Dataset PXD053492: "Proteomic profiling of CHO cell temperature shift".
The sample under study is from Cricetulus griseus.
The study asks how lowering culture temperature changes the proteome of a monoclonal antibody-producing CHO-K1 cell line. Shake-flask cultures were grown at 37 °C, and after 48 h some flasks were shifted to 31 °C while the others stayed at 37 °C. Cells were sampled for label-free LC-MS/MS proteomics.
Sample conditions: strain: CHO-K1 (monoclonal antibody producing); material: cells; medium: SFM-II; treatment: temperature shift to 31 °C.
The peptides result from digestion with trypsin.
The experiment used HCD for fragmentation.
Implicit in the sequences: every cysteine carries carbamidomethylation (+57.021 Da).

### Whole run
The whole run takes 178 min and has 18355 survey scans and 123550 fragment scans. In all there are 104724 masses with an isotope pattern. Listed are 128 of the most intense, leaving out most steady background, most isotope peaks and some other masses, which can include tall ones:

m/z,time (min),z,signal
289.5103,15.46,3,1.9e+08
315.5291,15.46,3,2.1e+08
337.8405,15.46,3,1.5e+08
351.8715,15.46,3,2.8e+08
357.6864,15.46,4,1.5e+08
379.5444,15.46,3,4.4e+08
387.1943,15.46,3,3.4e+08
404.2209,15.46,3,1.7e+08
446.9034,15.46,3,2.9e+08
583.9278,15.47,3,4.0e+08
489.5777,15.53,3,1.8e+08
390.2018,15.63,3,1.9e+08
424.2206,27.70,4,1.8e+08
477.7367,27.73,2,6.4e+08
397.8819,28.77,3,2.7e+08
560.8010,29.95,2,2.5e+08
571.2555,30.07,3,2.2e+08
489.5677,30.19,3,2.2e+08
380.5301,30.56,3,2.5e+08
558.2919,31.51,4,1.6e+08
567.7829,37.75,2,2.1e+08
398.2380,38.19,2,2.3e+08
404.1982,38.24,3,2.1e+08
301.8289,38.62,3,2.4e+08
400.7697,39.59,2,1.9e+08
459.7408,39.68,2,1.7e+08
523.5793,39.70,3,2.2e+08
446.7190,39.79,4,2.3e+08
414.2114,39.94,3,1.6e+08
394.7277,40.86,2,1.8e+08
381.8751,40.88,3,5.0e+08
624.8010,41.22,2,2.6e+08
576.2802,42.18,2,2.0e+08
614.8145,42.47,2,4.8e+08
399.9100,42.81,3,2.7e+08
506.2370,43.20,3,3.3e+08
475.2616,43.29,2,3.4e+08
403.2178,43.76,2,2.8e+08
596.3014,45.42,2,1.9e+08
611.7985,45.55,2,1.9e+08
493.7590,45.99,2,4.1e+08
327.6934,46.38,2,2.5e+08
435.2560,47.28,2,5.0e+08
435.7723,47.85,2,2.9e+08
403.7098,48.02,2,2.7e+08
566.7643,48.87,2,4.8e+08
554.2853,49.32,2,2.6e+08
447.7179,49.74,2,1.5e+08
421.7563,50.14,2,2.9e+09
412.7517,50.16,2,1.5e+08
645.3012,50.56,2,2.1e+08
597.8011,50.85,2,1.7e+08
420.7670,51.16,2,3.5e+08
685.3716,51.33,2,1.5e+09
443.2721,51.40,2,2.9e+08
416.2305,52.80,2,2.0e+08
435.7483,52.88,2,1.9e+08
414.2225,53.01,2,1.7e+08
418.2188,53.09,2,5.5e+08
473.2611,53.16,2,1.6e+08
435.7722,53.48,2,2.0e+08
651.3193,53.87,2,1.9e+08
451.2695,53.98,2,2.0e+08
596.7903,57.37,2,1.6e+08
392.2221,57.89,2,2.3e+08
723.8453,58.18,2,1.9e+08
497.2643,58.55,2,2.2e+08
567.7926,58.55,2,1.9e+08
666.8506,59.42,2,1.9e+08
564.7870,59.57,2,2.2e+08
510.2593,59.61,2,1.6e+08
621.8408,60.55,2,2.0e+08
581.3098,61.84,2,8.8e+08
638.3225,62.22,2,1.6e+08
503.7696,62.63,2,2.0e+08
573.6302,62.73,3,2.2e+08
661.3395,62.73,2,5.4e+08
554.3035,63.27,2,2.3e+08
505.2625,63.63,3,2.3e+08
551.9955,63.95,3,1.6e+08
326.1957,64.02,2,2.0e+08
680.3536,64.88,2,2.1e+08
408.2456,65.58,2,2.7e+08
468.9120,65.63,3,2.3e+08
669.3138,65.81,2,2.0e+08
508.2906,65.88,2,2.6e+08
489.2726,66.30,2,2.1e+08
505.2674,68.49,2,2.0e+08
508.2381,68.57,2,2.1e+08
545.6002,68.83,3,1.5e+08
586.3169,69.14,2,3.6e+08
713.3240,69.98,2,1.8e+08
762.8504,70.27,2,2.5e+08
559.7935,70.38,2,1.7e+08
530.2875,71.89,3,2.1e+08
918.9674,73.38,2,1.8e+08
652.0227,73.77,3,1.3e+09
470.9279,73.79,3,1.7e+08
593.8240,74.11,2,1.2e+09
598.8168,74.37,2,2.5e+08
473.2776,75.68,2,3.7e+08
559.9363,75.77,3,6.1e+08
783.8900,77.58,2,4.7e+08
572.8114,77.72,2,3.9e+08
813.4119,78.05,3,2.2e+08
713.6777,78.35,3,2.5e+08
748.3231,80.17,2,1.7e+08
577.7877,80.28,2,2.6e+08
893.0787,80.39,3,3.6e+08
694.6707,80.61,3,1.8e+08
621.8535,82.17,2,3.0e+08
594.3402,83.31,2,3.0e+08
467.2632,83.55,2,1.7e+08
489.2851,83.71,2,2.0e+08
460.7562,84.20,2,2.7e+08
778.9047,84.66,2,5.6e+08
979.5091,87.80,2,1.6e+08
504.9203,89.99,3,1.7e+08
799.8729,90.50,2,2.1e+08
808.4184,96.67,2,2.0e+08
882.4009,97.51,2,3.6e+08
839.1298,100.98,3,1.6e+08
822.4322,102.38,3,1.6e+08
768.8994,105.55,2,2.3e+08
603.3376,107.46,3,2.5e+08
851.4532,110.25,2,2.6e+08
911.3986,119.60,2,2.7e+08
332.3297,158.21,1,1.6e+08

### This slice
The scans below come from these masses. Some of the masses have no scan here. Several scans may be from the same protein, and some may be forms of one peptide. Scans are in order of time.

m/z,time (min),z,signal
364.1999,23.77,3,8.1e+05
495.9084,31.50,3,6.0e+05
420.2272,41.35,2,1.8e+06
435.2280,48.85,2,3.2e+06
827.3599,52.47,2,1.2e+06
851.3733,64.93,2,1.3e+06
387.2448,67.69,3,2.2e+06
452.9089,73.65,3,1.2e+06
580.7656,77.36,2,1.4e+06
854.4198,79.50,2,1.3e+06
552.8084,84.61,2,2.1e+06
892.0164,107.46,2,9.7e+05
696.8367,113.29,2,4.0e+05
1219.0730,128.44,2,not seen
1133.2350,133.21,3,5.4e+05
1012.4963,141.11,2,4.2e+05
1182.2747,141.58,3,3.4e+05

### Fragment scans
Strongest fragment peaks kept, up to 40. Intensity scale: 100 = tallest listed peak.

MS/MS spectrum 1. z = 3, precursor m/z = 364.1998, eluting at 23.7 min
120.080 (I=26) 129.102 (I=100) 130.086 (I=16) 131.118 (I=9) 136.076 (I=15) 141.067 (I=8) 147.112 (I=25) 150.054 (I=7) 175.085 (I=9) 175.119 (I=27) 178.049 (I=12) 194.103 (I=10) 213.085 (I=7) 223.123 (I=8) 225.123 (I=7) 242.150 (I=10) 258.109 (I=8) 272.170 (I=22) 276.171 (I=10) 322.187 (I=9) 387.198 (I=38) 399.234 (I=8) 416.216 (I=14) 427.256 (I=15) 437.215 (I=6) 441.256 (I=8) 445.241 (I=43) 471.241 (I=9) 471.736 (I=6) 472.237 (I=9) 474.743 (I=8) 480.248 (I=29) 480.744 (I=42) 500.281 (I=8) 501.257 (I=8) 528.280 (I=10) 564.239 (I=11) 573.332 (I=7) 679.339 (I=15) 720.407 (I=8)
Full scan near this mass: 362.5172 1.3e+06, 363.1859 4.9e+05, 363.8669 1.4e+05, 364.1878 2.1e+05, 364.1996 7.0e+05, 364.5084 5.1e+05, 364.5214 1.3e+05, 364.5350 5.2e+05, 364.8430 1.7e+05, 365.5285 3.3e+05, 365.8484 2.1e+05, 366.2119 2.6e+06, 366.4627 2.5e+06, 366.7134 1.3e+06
Assignments: 147.112 = y1; 445.241 = y4; 223.123 = y4++; 573.332 = y5; 720.407 = y6; 242.150 = b2; 129.102 = y1-H2O; 130.086 = y1-NH3; 416.216 = y7-H2O++; 480.248 = y8-H2O++; 480.744 = y8-NH3++; 225.123 = b2-NH3; 120.080 = Imm-F
Candidates, best first:
1. IQEFKPSNK (secure, 99%)
From: Ubiquitin-like modifier-activating enzyme 6 (Uba6, A0A8C2LMY7)

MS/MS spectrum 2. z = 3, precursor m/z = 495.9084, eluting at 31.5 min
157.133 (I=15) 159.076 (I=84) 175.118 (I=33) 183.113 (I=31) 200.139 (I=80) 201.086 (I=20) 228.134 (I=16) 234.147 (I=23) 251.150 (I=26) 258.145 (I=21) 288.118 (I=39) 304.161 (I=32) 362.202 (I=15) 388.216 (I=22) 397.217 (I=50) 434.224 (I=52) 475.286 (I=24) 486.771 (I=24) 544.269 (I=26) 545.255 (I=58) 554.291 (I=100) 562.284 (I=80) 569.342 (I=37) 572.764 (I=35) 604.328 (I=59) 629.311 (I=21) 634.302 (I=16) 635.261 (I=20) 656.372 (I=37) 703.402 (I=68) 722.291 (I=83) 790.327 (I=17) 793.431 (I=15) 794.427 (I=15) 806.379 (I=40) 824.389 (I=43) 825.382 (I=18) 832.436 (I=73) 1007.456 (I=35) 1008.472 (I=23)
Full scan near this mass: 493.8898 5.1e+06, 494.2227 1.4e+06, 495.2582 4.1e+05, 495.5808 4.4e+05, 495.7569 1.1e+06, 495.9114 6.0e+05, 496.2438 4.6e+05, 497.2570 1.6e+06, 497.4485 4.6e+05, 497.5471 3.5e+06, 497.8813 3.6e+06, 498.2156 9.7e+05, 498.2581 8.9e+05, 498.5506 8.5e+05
Assignments: 175.118 = y1; 304.161 = y2; 635.261 = y5; 722.291 = y6; 554.291 = b5
Candidates, best first:
1. KPDNVPISSEDER (probable, 90%)
From: Ubiquitin-like modifier-activating enzyme 6 (Uba6, A0A8C2LMY7)
Further peaks fit a co-eluting peptide: SAEVELQSK (2+), giving 159.076 = b2; 288.118 = b3; 362.202 = y3; 475.286 = y4; 604.328 = y5; 629.311 = b6; 832.436 = y7

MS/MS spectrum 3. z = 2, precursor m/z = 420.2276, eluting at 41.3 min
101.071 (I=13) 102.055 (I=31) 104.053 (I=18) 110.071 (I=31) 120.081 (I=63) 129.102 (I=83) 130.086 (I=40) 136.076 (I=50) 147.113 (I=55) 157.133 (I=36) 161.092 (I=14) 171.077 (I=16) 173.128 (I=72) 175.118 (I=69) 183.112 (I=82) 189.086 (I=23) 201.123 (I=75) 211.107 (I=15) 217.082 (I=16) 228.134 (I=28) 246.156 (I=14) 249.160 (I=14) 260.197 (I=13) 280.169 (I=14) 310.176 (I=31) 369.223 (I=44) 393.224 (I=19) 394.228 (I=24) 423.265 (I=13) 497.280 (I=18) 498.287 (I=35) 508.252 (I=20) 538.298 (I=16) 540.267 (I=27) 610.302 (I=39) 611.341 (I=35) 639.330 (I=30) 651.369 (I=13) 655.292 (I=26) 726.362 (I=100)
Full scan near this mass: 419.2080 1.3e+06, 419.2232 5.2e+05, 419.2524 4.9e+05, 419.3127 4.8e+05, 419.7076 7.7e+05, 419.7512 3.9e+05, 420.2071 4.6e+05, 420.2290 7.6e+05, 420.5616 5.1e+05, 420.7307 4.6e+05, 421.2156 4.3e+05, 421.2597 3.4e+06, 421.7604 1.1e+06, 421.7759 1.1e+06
Assignments: 147.113 = y1; 310.176 = y2; 540.267 = y4; 639.330 = y5; 726.362 = y6; 201.123 = b2; 129.102 = y1-H2O; 130.086 = y1-NH3; 183.112 = b2-H2O; 173.128 = a2; 102.055 = Imm-E; 136.076 = Imm-Y
Candidates, best first:
1. ISVTEYK (secure, 98%)
From: Adenylyltransferase and sulfurtransferase MOCS3 (MOCS3, A0A8C2LH35)

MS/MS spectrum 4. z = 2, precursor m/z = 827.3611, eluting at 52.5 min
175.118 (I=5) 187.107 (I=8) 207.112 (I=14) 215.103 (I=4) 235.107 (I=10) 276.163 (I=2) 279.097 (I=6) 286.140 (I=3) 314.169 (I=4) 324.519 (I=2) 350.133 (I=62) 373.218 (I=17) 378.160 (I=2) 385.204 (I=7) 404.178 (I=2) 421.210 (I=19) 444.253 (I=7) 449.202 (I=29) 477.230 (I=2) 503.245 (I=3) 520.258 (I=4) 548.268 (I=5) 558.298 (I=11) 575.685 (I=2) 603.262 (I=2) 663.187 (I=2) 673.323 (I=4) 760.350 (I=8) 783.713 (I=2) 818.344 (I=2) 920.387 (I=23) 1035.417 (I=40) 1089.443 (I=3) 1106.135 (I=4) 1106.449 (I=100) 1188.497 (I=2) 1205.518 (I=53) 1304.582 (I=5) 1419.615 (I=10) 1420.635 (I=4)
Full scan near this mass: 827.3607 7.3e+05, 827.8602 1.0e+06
Assignments: 175.118 = y1; 276.163 = y2; 373.218 = y3; 444.253 = y4; 558.298 = y5; 673.323 = y6; 760.350 = y7; 920.387 = y8; 1035.417 = y9; 1106.449 = y10; 1205.518 = y11; 603.262 = y11++; 1304.582 = y12; 1419.615 = y13; 235.107 = b2; 350.133 = b3; 449.202 = b4; 548.268 = b5; 1188.497 = y11-NH3; 207.112 = a2; 421.210 = a4; 187.107 = internal-DV-CO; 215.103 = internal-DV; 279.097 = internal-YD; 286.140 = internal-VAD; 314.169 = internal-DVV; 385.204 = internal-DVVA; 477.230 = internal-YDVV
Candidates, best first:
1. AYDVVADCSDNAPTR (secure, 99%)
From: Adenylyltransferase and sulfurtransferase MOCS3 (MOCS3, A0A8C2LH35)

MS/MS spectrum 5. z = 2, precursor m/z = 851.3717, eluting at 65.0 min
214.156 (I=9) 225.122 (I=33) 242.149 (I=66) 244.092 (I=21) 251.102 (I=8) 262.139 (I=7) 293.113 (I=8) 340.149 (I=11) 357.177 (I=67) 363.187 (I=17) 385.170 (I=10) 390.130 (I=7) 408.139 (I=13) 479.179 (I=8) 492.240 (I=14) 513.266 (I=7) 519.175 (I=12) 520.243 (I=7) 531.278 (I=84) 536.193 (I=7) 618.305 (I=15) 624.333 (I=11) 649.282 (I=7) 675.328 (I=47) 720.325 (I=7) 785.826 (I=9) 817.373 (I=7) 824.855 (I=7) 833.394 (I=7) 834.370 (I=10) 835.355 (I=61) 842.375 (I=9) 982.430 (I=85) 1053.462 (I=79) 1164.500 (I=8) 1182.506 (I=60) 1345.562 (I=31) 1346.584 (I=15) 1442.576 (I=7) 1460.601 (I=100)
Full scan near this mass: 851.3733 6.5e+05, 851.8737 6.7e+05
Assignments: 262.139 = y2; 363.187 = y3; 531.278 = y5; 618.305 = y6; 675.328 = y7; 835.355 = y8; 982.430 = y9; 1053.462 = y10; 1182.506 = y11; 1345.562 = y12; 1460.601 = y13; 242.149 = b2; 357.177 = b3; 520.243 = b4; 649.282 = b5; 720.325 = b6; 513.266 = y5-H2O; 1164.500 = y11-H2O; 1442.576 = y13-H2O; 785.826 = y14-H2O++; 225.122 = b2-NH3; 340.149 = b3-NH3; 214.156 = a2; 842.375 = p-H2O++; 244.092 = internal-QD; 293.113 = internal-YE; 385.170 = internal-PATD; 390.130 = internal-DYE-H2O; 408.139 = internal-DYE; 479.179 = internal-DYEA
Candidates, best first:
1. LQDYEAFCGSPATDK (secure, 99%)
From: Adenylyltransferase and sulfurtransferase MOCS3 (MOCS3, A0A8C2LH35)

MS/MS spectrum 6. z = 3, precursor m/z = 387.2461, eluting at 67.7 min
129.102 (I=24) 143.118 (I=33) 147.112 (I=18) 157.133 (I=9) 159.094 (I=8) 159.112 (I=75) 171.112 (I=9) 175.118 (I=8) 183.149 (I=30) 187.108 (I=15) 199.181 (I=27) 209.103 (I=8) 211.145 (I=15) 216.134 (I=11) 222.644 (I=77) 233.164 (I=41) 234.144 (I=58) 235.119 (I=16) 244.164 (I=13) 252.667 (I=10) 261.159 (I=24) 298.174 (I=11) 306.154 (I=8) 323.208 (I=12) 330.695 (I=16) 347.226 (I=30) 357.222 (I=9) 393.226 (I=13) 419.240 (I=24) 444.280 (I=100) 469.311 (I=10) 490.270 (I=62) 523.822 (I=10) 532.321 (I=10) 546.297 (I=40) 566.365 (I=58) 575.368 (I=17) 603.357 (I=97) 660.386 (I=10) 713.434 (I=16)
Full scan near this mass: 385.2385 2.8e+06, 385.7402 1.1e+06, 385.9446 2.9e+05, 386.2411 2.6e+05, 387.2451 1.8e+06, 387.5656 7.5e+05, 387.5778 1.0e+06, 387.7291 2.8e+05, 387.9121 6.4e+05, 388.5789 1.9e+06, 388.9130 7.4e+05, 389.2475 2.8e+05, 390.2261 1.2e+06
Assignments: 147.112 = y1; 234.144 = y2; 347.226 = y3; 444.280 = y4; 222.644 = y4++; 523.822 = y10++; 211.145 = b2; 419.240 = b4; 532.321 = b5; 603.357 = b6; 129.102 = y1-H2O; 216.134 = y2-H2O; 183.149 = a2; 575.368 = a6; 209.103 = internal-HA; 235.119 = internal-PH; 298.174 = internal-PLS; 306.154 = internal-PHA; 393.226 = internal-HALA
Candidates, best first:
1. LPHALAIPLSK (probable, 90%)
From: Adenylyltransferase and sulfurtransferase MOCS3 (MOCS3, A0A8C2LH35)

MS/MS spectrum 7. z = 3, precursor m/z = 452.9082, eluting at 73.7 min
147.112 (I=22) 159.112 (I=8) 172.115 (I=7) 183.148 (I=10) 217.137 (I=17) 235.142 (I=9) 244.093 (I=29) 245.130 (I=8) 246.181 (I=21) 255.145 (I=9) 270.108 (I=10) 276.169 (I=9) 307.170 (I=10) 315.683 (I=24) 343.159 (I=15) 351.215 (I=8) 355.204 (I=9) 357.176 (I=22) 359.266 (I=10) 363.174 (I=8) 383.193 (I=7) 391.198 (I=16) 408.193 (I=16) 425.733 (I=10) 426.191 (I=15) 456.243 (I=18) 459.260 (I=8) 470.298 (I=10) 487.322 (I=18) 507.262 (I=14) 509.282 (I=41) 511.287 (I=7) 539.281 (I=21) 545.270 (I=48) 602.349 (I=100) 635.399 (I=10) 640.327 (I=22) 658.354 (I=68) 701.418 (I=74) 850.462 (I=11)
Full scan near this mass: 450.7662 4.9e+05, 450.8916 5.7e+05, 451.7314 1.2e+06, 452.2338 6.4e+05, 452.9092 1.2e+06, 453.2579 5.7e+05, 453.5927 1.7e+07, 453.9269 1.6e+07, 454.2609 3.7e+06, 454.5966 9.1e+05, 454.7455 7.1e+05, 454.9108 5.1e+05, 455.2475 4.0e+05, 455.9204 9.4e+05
Assignments: 147.112 = y1; 355.204 = y3; 509.282 = y5; 255.145 = y5++; 640.327 = y6; 850.462 = y8; 425.733 = y8++; 245.130 = b2; 408.193 = b3; 507.262 = b4; 217.137 = a2; 363.174 = internal-PGHA
Candidates, best first:
1. MLYVPIMPGHAK (secure, 99%)
From: Ubiquitin-like modifier-activating enzyme 6 (Uba6, A0A8C2LMY7)
Further peaks fit a co-eluting peptide: FKDPGLVDQLVK (3+), giving 246.181 = y2; 276.169 = b2; 359.266 = y3; 391.198 = b3; 487.322 = y4; 545.270 = b5; 602.349 = y5; 658.354 = b6; 701.418 = y6

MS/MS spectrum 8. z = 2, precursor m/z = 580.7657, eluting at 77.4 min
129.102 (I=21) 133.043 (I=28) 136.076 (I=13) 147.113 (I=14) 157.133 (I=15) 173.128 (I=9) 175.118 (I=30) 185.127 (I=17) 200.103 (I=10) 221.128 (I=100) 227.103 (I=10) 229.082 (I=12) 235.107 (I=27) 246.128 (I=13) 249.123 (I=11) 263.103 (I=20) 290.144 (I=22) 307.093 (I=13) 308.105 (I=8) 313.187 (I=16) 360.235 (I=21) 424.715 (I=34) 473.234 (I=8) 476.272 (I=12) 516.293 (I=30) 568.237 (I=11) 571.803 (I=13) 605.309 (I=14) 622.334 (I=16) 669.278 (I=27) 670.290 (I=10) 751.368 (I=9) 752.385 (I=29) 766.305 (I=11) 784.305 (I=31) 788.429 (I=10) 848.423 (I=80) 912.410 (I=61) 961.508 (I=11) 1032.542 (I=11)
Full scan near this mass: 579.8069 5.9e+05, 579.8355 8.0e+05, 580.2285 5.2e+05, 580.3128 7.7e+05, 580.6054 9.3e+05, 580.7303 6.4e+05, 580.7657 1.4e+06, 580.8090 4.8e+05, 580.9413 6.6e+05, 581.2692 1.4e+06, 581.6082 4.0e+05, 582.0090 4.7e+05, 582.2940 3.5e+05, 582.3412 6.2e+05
Assignments: 147.113 = y1; 476.272 = y4; 605.309 = y5; 752.385 = y6; 912.410 = y7; 249.123 = b2; 129.102 = y1-H2O; 221.128 = a2; 133.043 = Imm-C(cam)
Candidates, best first:
1. TFCFESLEK (secure, 99%)
From: Ubiquitin-like modifier-activating enzyme 6 (Uba6, A0A8C2LMY7)

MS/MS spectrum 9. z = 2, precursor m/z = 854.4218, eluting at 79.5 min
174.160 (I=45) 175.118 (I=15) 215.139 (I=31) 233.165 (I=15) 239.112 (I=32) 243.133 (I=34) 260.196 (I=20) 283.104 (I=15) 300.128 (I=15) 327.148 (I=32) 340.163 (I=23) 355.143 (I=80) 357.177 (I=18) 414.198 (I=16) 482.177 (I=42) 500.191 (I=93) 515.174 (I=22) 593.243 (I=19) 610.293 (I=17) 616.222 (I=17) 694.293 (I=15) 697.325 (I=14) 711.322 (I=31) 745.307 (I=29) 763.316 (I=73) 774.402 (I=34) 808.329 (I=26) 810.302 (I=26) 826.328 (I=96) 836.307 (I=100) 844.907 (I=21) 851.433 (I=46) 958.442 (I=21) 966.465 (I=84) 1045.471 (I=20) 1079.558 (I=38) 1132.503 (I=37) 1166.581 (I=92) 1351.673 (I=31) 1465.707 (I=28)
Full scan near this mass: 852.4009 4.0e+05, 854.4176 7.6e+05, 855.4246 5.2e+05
Assignments: 260.196 = y2; 851.433 = y7; 966.465 = y8; 1079.558 = y9; 1166.581 = y10; 1351.673 = y12; 1465.707 = y13; 243.133 = b2; 357.177 = b3; 414.198 = b4; 215.139 = a2; 300.128 = internal-NGQ
Candidates, best first:
1. IENGQSLDGCFQVIK (secure, 99%)
From: Ubiquitin-like modifier-activating enzyme 6 (Uba6, A0A8C2LMY7)
Further peaks fit a co-eluting peptide: GSLGGGFSSGGFSGGSFSR (2+), giving 175.118 = y1; 610.293 = y6; 697.325 = y7; 958.442 = y10; 1045.471 = y11; 1132.503 = y12

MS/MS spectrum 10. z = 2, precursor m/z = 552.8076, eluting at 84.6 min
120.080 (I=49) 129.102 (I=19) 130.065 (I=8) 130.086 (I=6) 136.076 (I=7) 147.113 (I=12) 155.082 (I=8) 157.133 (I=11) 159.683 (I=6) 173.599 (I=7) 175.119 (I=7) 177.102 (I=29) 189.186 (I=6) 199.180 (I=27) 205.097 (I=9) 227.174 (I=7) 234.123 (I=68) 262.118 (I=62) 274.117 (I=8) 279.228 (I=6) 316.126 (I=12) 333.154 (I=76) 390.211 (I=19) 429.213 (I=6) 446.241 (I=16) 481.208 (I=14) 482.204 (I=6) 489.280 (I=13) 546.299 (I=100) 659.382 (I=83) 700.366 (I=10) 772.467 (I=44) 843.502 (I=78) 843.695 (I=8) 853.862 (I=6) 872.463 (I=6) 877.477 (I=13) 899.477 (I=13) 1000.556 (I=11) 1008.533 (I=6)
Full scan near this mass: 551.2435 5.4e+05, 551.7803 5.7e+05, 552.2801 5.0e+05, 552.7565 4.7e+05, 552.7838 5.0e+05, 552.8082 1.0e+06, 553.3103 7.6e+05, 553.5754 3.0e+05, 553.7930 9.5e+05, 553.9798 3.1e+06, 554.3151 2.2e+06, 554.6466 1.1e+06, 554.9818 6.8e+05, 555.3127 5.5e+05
Assignments: 175.119 = y1; 390.211 = y4; 489.280 = y5; 546.299 = y6; 659.382 = y7; 772.467 = y8; 843.502 = y9; 262.118 = b2; 333.154 = b3; 446.241 = b4; 316.126 = b3-NH3; 429.213 = b4-NH3; 234.123 = a2; 199.180 = internal-LL-CO; 227.174 = internal-LL; 120.080 = Imm-F
Candidates, best first:
1. NFALLGVGTGR (secure, 99%)
From: Ubiquitin-like modifier-activating enzyme 6 (Uba6, A0A8C2LMY7)

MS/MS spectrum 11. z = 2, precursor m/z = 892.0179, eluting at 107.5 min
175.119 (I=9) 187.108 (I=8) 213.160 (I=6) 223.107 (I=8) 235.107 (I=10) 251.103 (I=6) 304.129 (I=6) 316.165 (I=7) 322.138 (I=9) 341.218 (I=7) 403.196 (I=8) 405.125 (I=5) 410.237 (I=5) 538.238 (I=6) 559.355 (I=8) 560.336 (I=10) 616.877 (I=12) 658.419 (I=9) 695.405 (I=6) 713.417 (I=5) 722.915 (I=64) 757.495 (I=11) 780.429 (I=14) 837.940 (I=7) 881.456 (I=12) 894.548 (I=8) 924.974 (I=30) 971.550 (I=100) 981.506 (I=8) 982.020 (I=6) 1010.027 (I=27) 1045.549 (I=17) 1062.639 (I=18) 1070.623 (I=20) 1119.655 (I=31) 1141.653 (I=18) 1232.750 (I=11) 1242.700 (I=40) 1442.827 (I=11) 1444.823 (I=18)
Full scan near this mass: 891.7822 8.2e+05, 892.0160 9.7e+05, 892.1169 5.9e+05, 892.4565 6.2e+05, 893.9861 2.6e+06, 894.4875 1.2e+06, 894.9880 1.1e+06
Assignments: 175.119 = y1; 971.550 = y9; 1070.623 = y10; 1141.653 = y11; 1242.700 = y12; 1442.827 = y14; 213.160 = b2; 341.218 = b3; 713.417 = b7; 410.237 = b4-H2O; 695.405 = b7-H2O
Candidates, best first:
1. VLQSLTAVPELGSLTVR (probable, 90%)
From: Adenylyltransferase and sulfurtransferase MOCS3 (MOCS3, A0A8C2LH35)
Further peaks fit a co-eluting peptide: VSFSYAGLSSDDPDLGPAHVVTVIAR (3+), giving 187.108 = b2; 559.355 = y5; 658.419 = y6; 757.495 = y7; 894.548 = y8; 1062.639 = y10; 1119.655 = y11; 1232.750 = y12; 1444.823 = y14

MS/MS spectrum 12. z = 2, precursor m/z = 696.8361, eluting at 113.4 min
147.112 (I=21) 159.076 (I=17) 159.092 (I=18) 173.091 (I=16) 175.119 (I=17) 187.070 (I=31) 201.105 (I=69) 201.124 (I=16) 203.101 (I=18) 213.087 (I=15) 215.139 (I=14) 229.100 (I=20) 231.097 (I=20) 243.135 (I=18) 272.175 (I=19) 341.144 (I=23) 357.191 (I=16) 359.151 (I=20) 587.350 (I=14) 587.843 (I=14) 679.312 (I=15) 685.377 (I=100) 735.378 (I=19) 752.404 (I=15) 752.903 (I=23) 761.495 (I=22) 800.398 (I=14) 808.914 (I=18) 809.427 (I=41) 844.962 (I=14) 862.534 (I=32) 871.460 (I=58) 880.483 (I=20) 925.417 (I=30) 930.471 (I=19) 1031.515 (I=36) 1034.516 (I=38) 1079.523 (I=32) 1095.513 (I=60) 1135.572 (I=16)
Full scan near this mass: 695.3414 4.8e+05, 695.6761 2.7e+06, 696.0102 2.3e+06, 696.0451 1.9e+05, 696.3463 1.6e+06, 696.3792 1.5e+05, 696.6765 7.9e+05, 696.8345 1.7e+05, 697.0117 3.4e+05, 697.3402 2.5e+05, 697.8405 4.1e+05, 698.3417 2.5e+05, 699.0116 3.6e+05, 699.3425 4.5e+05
Assignments: 175.119 = y1; 685.377 = y5; 871.460 = y6; 1034.516 = y7; 1135.572 = y8; 187.070 = b2; 359.151 = b4; 341.144 = b4-H2O; 159.076 = a2; 159.092 = Imm-W
Candidates, best first:
1. DAATYWPLNWR (secure, 99%)
From: Putative E3 ubiquitin-protein ligase UBR7 (Ubr7, A0A8C2MUI9)

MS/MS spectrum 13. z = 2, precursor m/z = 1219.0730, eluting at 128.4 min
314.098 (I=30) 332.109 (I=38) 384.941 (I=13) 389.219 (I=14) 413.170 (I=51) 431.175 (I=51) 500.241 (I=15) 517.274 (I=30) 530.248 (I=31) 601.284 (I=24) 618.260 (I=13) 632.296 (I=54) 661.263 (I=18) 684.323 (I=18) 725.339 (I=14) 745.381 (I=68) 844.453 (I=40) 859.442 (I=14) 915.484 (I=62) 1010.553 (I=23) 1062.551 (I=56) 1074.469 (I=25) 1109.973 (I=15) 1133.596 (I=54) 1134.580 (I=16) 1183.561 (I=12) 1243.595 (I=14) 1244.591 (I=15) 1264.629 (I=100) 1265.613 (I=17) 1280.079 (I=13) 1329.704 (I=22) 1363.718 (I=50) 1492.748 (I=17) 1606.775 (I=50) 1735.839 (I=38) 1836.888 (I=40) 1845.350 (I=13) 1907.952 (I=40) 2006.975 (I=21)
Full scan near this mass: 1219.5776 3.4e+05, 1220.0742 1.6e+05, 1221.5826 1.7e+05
Assignments: 389.219 = y3; 517.274 = y4; 632.296 = y5; 745.381 = y6; 844.453 = y7; 915.484 = y8; 1062.551 = y9; 1133.596 = y10; 1264.629 = y11; 1363.718 = y12; 1492.748 = y13; 1606.775 = y14; 1735.839 = y15; 1836.888 = y16; 1907.952 = y17; 2006.975 = y18; 332.109 = b3; 431.175 = b4; 530.248 = b5; 601.284 = b6; 1074.469 = b10; 500.241 = y4-NH3; 314.098 = b3-H2O; 413.170 = b4-H2O; 684.323 = b7-H2O
Candidates, best first:
1. DDTVVATENEVMAFAVLDQNQK (secure, 99%)
From: Adenosine kinase (ADK, P55262)

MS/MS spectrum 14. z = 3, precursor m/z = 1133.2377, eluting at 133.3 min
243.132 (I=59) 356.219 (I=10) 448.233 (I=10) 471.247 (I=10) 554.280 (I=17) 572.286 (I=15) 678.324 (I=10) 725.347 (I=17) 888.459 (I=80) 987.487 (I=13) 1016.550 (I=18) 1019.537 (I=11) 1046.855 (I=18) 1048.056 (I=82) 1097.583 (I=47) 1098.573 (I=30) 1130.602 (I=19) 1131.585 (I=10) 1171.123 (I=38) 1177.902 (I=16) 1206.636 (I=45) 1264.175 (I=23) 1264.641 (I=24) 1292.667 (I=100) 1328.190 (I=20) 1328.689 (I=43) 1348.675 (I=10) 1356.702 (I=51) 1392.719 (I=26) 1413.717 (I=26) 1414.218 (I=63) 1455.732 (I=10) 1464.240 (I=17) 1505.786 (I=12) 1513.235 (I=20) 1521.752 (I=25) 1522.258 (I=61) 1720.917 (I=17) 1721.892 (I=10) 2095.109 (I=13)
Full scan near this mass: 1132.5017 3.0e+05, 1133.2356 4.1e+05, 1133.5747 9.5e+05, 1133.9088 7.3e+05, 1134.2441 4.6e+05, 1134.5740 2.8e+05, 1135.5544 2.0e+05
Assignments: 448.233 = y3; 678.324 = y5; 888.459 = y7; 1016.550 = y8; 1130.602 = y9; 1392.719 = y11; 1505.786 = y12; 1720.917 = y14; 1019.537 = y17++; 2095.109 = y18; 1048.056 = y18++; 1097.583 = y19++; 1171.123 = y20++; 1206.636 = y21++; 1264.175 = y22++; 1292.667 = y23++; 1328.190 = y24++; 1356.702 = y25++; 1413.717 = y26++; 1464.240 = y27++; 1521.752 = y28++; 243.132 = b2; 356.219 = b3; 471.247 = b4; 572.286 = b5; 1455.732 = y27-NH3++; 1513.235 = y28-NH3++; 554.280 = b5-H2O; 725.347 = b7-H2O; 1328.689 = y24++ iso1; 1414.218 = y26++ iso1; 1522.258 = y28++ iso1
Candidates, best first:
1. EIIDTNGAGDAFVGGFLSQLVYNKPLTECIR (secure, 99%)
From: Adenosine kinase (ADK, P55262)

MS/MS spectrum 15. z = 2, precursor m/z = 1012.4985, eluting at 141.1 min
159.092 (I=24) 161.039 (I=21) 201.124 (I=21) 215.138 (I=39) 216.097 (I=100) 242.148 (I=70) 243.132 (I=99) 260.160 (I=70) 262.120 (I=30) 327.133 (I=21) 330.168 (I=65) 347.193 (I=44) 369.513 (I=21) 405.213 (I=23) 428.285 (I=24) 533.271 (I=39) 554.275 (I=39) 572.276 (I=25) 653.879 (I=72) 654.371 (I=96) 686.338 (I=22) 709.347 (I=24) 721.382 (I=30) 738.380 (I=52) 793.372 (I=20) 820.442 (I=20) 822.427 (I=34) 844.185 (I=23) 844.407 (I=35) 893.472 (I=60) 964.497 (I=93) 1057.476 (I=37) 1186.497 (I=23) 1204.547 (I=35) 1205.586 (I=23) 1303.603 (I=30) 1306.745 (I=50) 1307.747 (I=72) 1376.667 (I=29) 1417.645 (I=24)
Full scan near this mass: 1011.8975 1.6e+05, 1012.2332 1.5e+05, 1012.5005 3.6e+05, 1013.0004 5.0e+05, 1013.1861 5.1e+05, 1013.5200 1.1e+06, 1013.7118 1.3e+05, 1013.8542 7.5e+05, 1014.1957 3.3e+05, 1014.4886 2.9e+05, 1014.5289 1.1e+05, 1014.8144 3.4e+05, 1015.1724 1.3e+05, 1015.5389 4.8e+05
Assignments: 260.160 = y2; 347.193 = y3; 721.382 = y7; 820.442 = y8; 243.132 = b2; 686.338 = b6; 1057.476 = b11; 1204.547 = b12; 1303.603 = b13; 1417.645 = b15; 242.148 = y2-H2O; 330.168 = y3-NH3; 554.275 = b5-H2O; 215.138 = a2; 262.120 = internal-GGF; 405.213 = internal-GFLS
Candidates, best first:
1. EIIDTNGAGDAFVGGFLSQL (probable, 90%)
From: Adenosine kinase (ADK, P55262)

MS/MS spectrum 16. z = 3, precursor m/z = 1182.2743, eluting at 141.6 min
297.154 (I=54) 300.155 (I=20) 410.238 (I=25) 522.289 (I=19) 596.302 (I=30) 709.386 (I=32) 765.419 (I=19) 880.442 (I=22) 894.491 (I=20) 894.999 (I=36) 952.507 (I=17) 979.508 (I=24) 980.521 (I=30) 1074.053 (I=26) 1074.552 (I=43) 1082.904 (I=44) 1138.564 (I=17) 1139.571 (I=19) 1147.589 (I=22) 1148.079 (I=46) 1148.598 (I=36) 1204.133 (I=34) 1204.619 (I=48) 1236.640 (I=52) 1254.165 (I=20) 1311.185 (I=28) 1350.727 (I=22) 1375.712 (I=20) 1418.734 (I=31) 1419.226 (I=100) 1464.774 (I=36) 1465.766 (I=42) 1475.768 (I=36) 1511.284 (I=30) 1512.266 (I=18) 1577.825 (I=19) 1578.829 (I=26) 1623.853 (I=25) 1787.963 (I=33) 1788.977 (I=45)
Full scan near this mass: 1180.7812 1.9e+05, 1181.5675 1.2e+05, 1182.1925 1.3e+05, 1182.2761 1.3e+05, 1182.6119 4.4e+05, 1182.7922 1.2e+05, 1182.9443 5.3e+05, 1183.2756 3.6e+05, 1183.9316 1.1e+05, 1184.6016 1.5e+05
Assignments: 522.289 = y4; 765.419 = y6; 880.442 = y7; 979.508 = y8; 1236.640 = y11; 1464.774 = y13; 1577.825 = y14; 1787.963 = y16; 894.491 = y16++; 1074.053 = y20++; 1147.589 = y21++; 1204.133 = y22++; 1418.734 = y26++; 300.155 = b3; 596.302 = b6; 709.386 = b7; 1138.564 = b11; 1512.266 = b29++; 297.154 = internal-APQ; 410.238 = internal-PQAL; 894.999 = y16++ iso1; 1074.552 = y20++ iso1; 1139.571 = b11 iso1; 1419.226 = y26++ iso1; 1465.766 = y13 iso1; 1578.829 = y14 iso1; 1788.977 = y16 iso1
Candidates, best first:
1. VEAPQALSENVLFGMGNPLLDISAVVDKDFLDK (probable, 90%)
From: Adenosine kinase (ADK, P55262)

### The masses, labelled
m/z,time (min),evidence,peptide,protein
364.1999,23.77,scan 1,IQEFKPSNK,Uba6
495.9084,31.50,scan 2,KPDNVPISSEDER,Uba6
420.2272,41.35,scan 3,ISVTEYK,MOCS3
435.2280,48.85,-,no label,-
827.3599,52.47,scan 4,AYDVVADCSDNAPTR,MOCS3
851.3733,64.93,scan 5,LQDYEAFCGSPATDK,MOCS3
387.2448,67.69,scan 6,LPHALAIPLSK,MOCS3
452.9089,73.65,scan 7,MLYVPIMPGHAK,Uba6
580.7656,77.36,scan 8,TFCFESLEK,Uba6
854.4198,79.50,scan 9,IENGQSLDGCFQVIK,Uba6
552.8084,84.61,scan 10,NFALLGVGTGR,Uba6
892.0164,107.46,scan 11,VLQSLTAVPELGSLTVR,MOCS3
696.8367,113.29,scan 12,DAATYWPLNWR,Ubr7
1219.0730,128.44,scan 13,DDTVVATENEVMAFAVLDQNQK,ADK
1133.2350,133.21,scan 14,EIIDTNGAGDAFVGGFLSQLVYNKPLTECIR,ADK
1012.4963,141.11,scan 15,EIIDTNGAGDAFVGGFLSQL,ADK
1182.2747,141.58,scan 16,VEAPQALSENVLFGMGNPLLDISAVVDKDFLDK,ADK

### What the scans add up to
- Scans 1, 2, 7, 8, 9 and 10: 6 peptides of Ubiquitin-like modifier-activating enzyme 6 (Uba6, A0A8C2LMY7). These scans cover residues 296-304, 478-488, 673-687, 792-800, 810-822 and 992-1003 of its 1053 residues.
- Scans 3, 4, 5, 6 and 11: 5 peptides of Adenylyltransferase and sulfurtransferase MOCS3 (MOCS3, A0A8C2LH35). These scans cover residues 173-187, 310-324, 337-343, 368-378 and 425-441 of its 461 residues.
- Scans 13, 14, 15 and 16: 4 peptides of Adenosine kinase (ADK, P55262). These scans cover residues 14-46 and 285-337 of its 361 residues.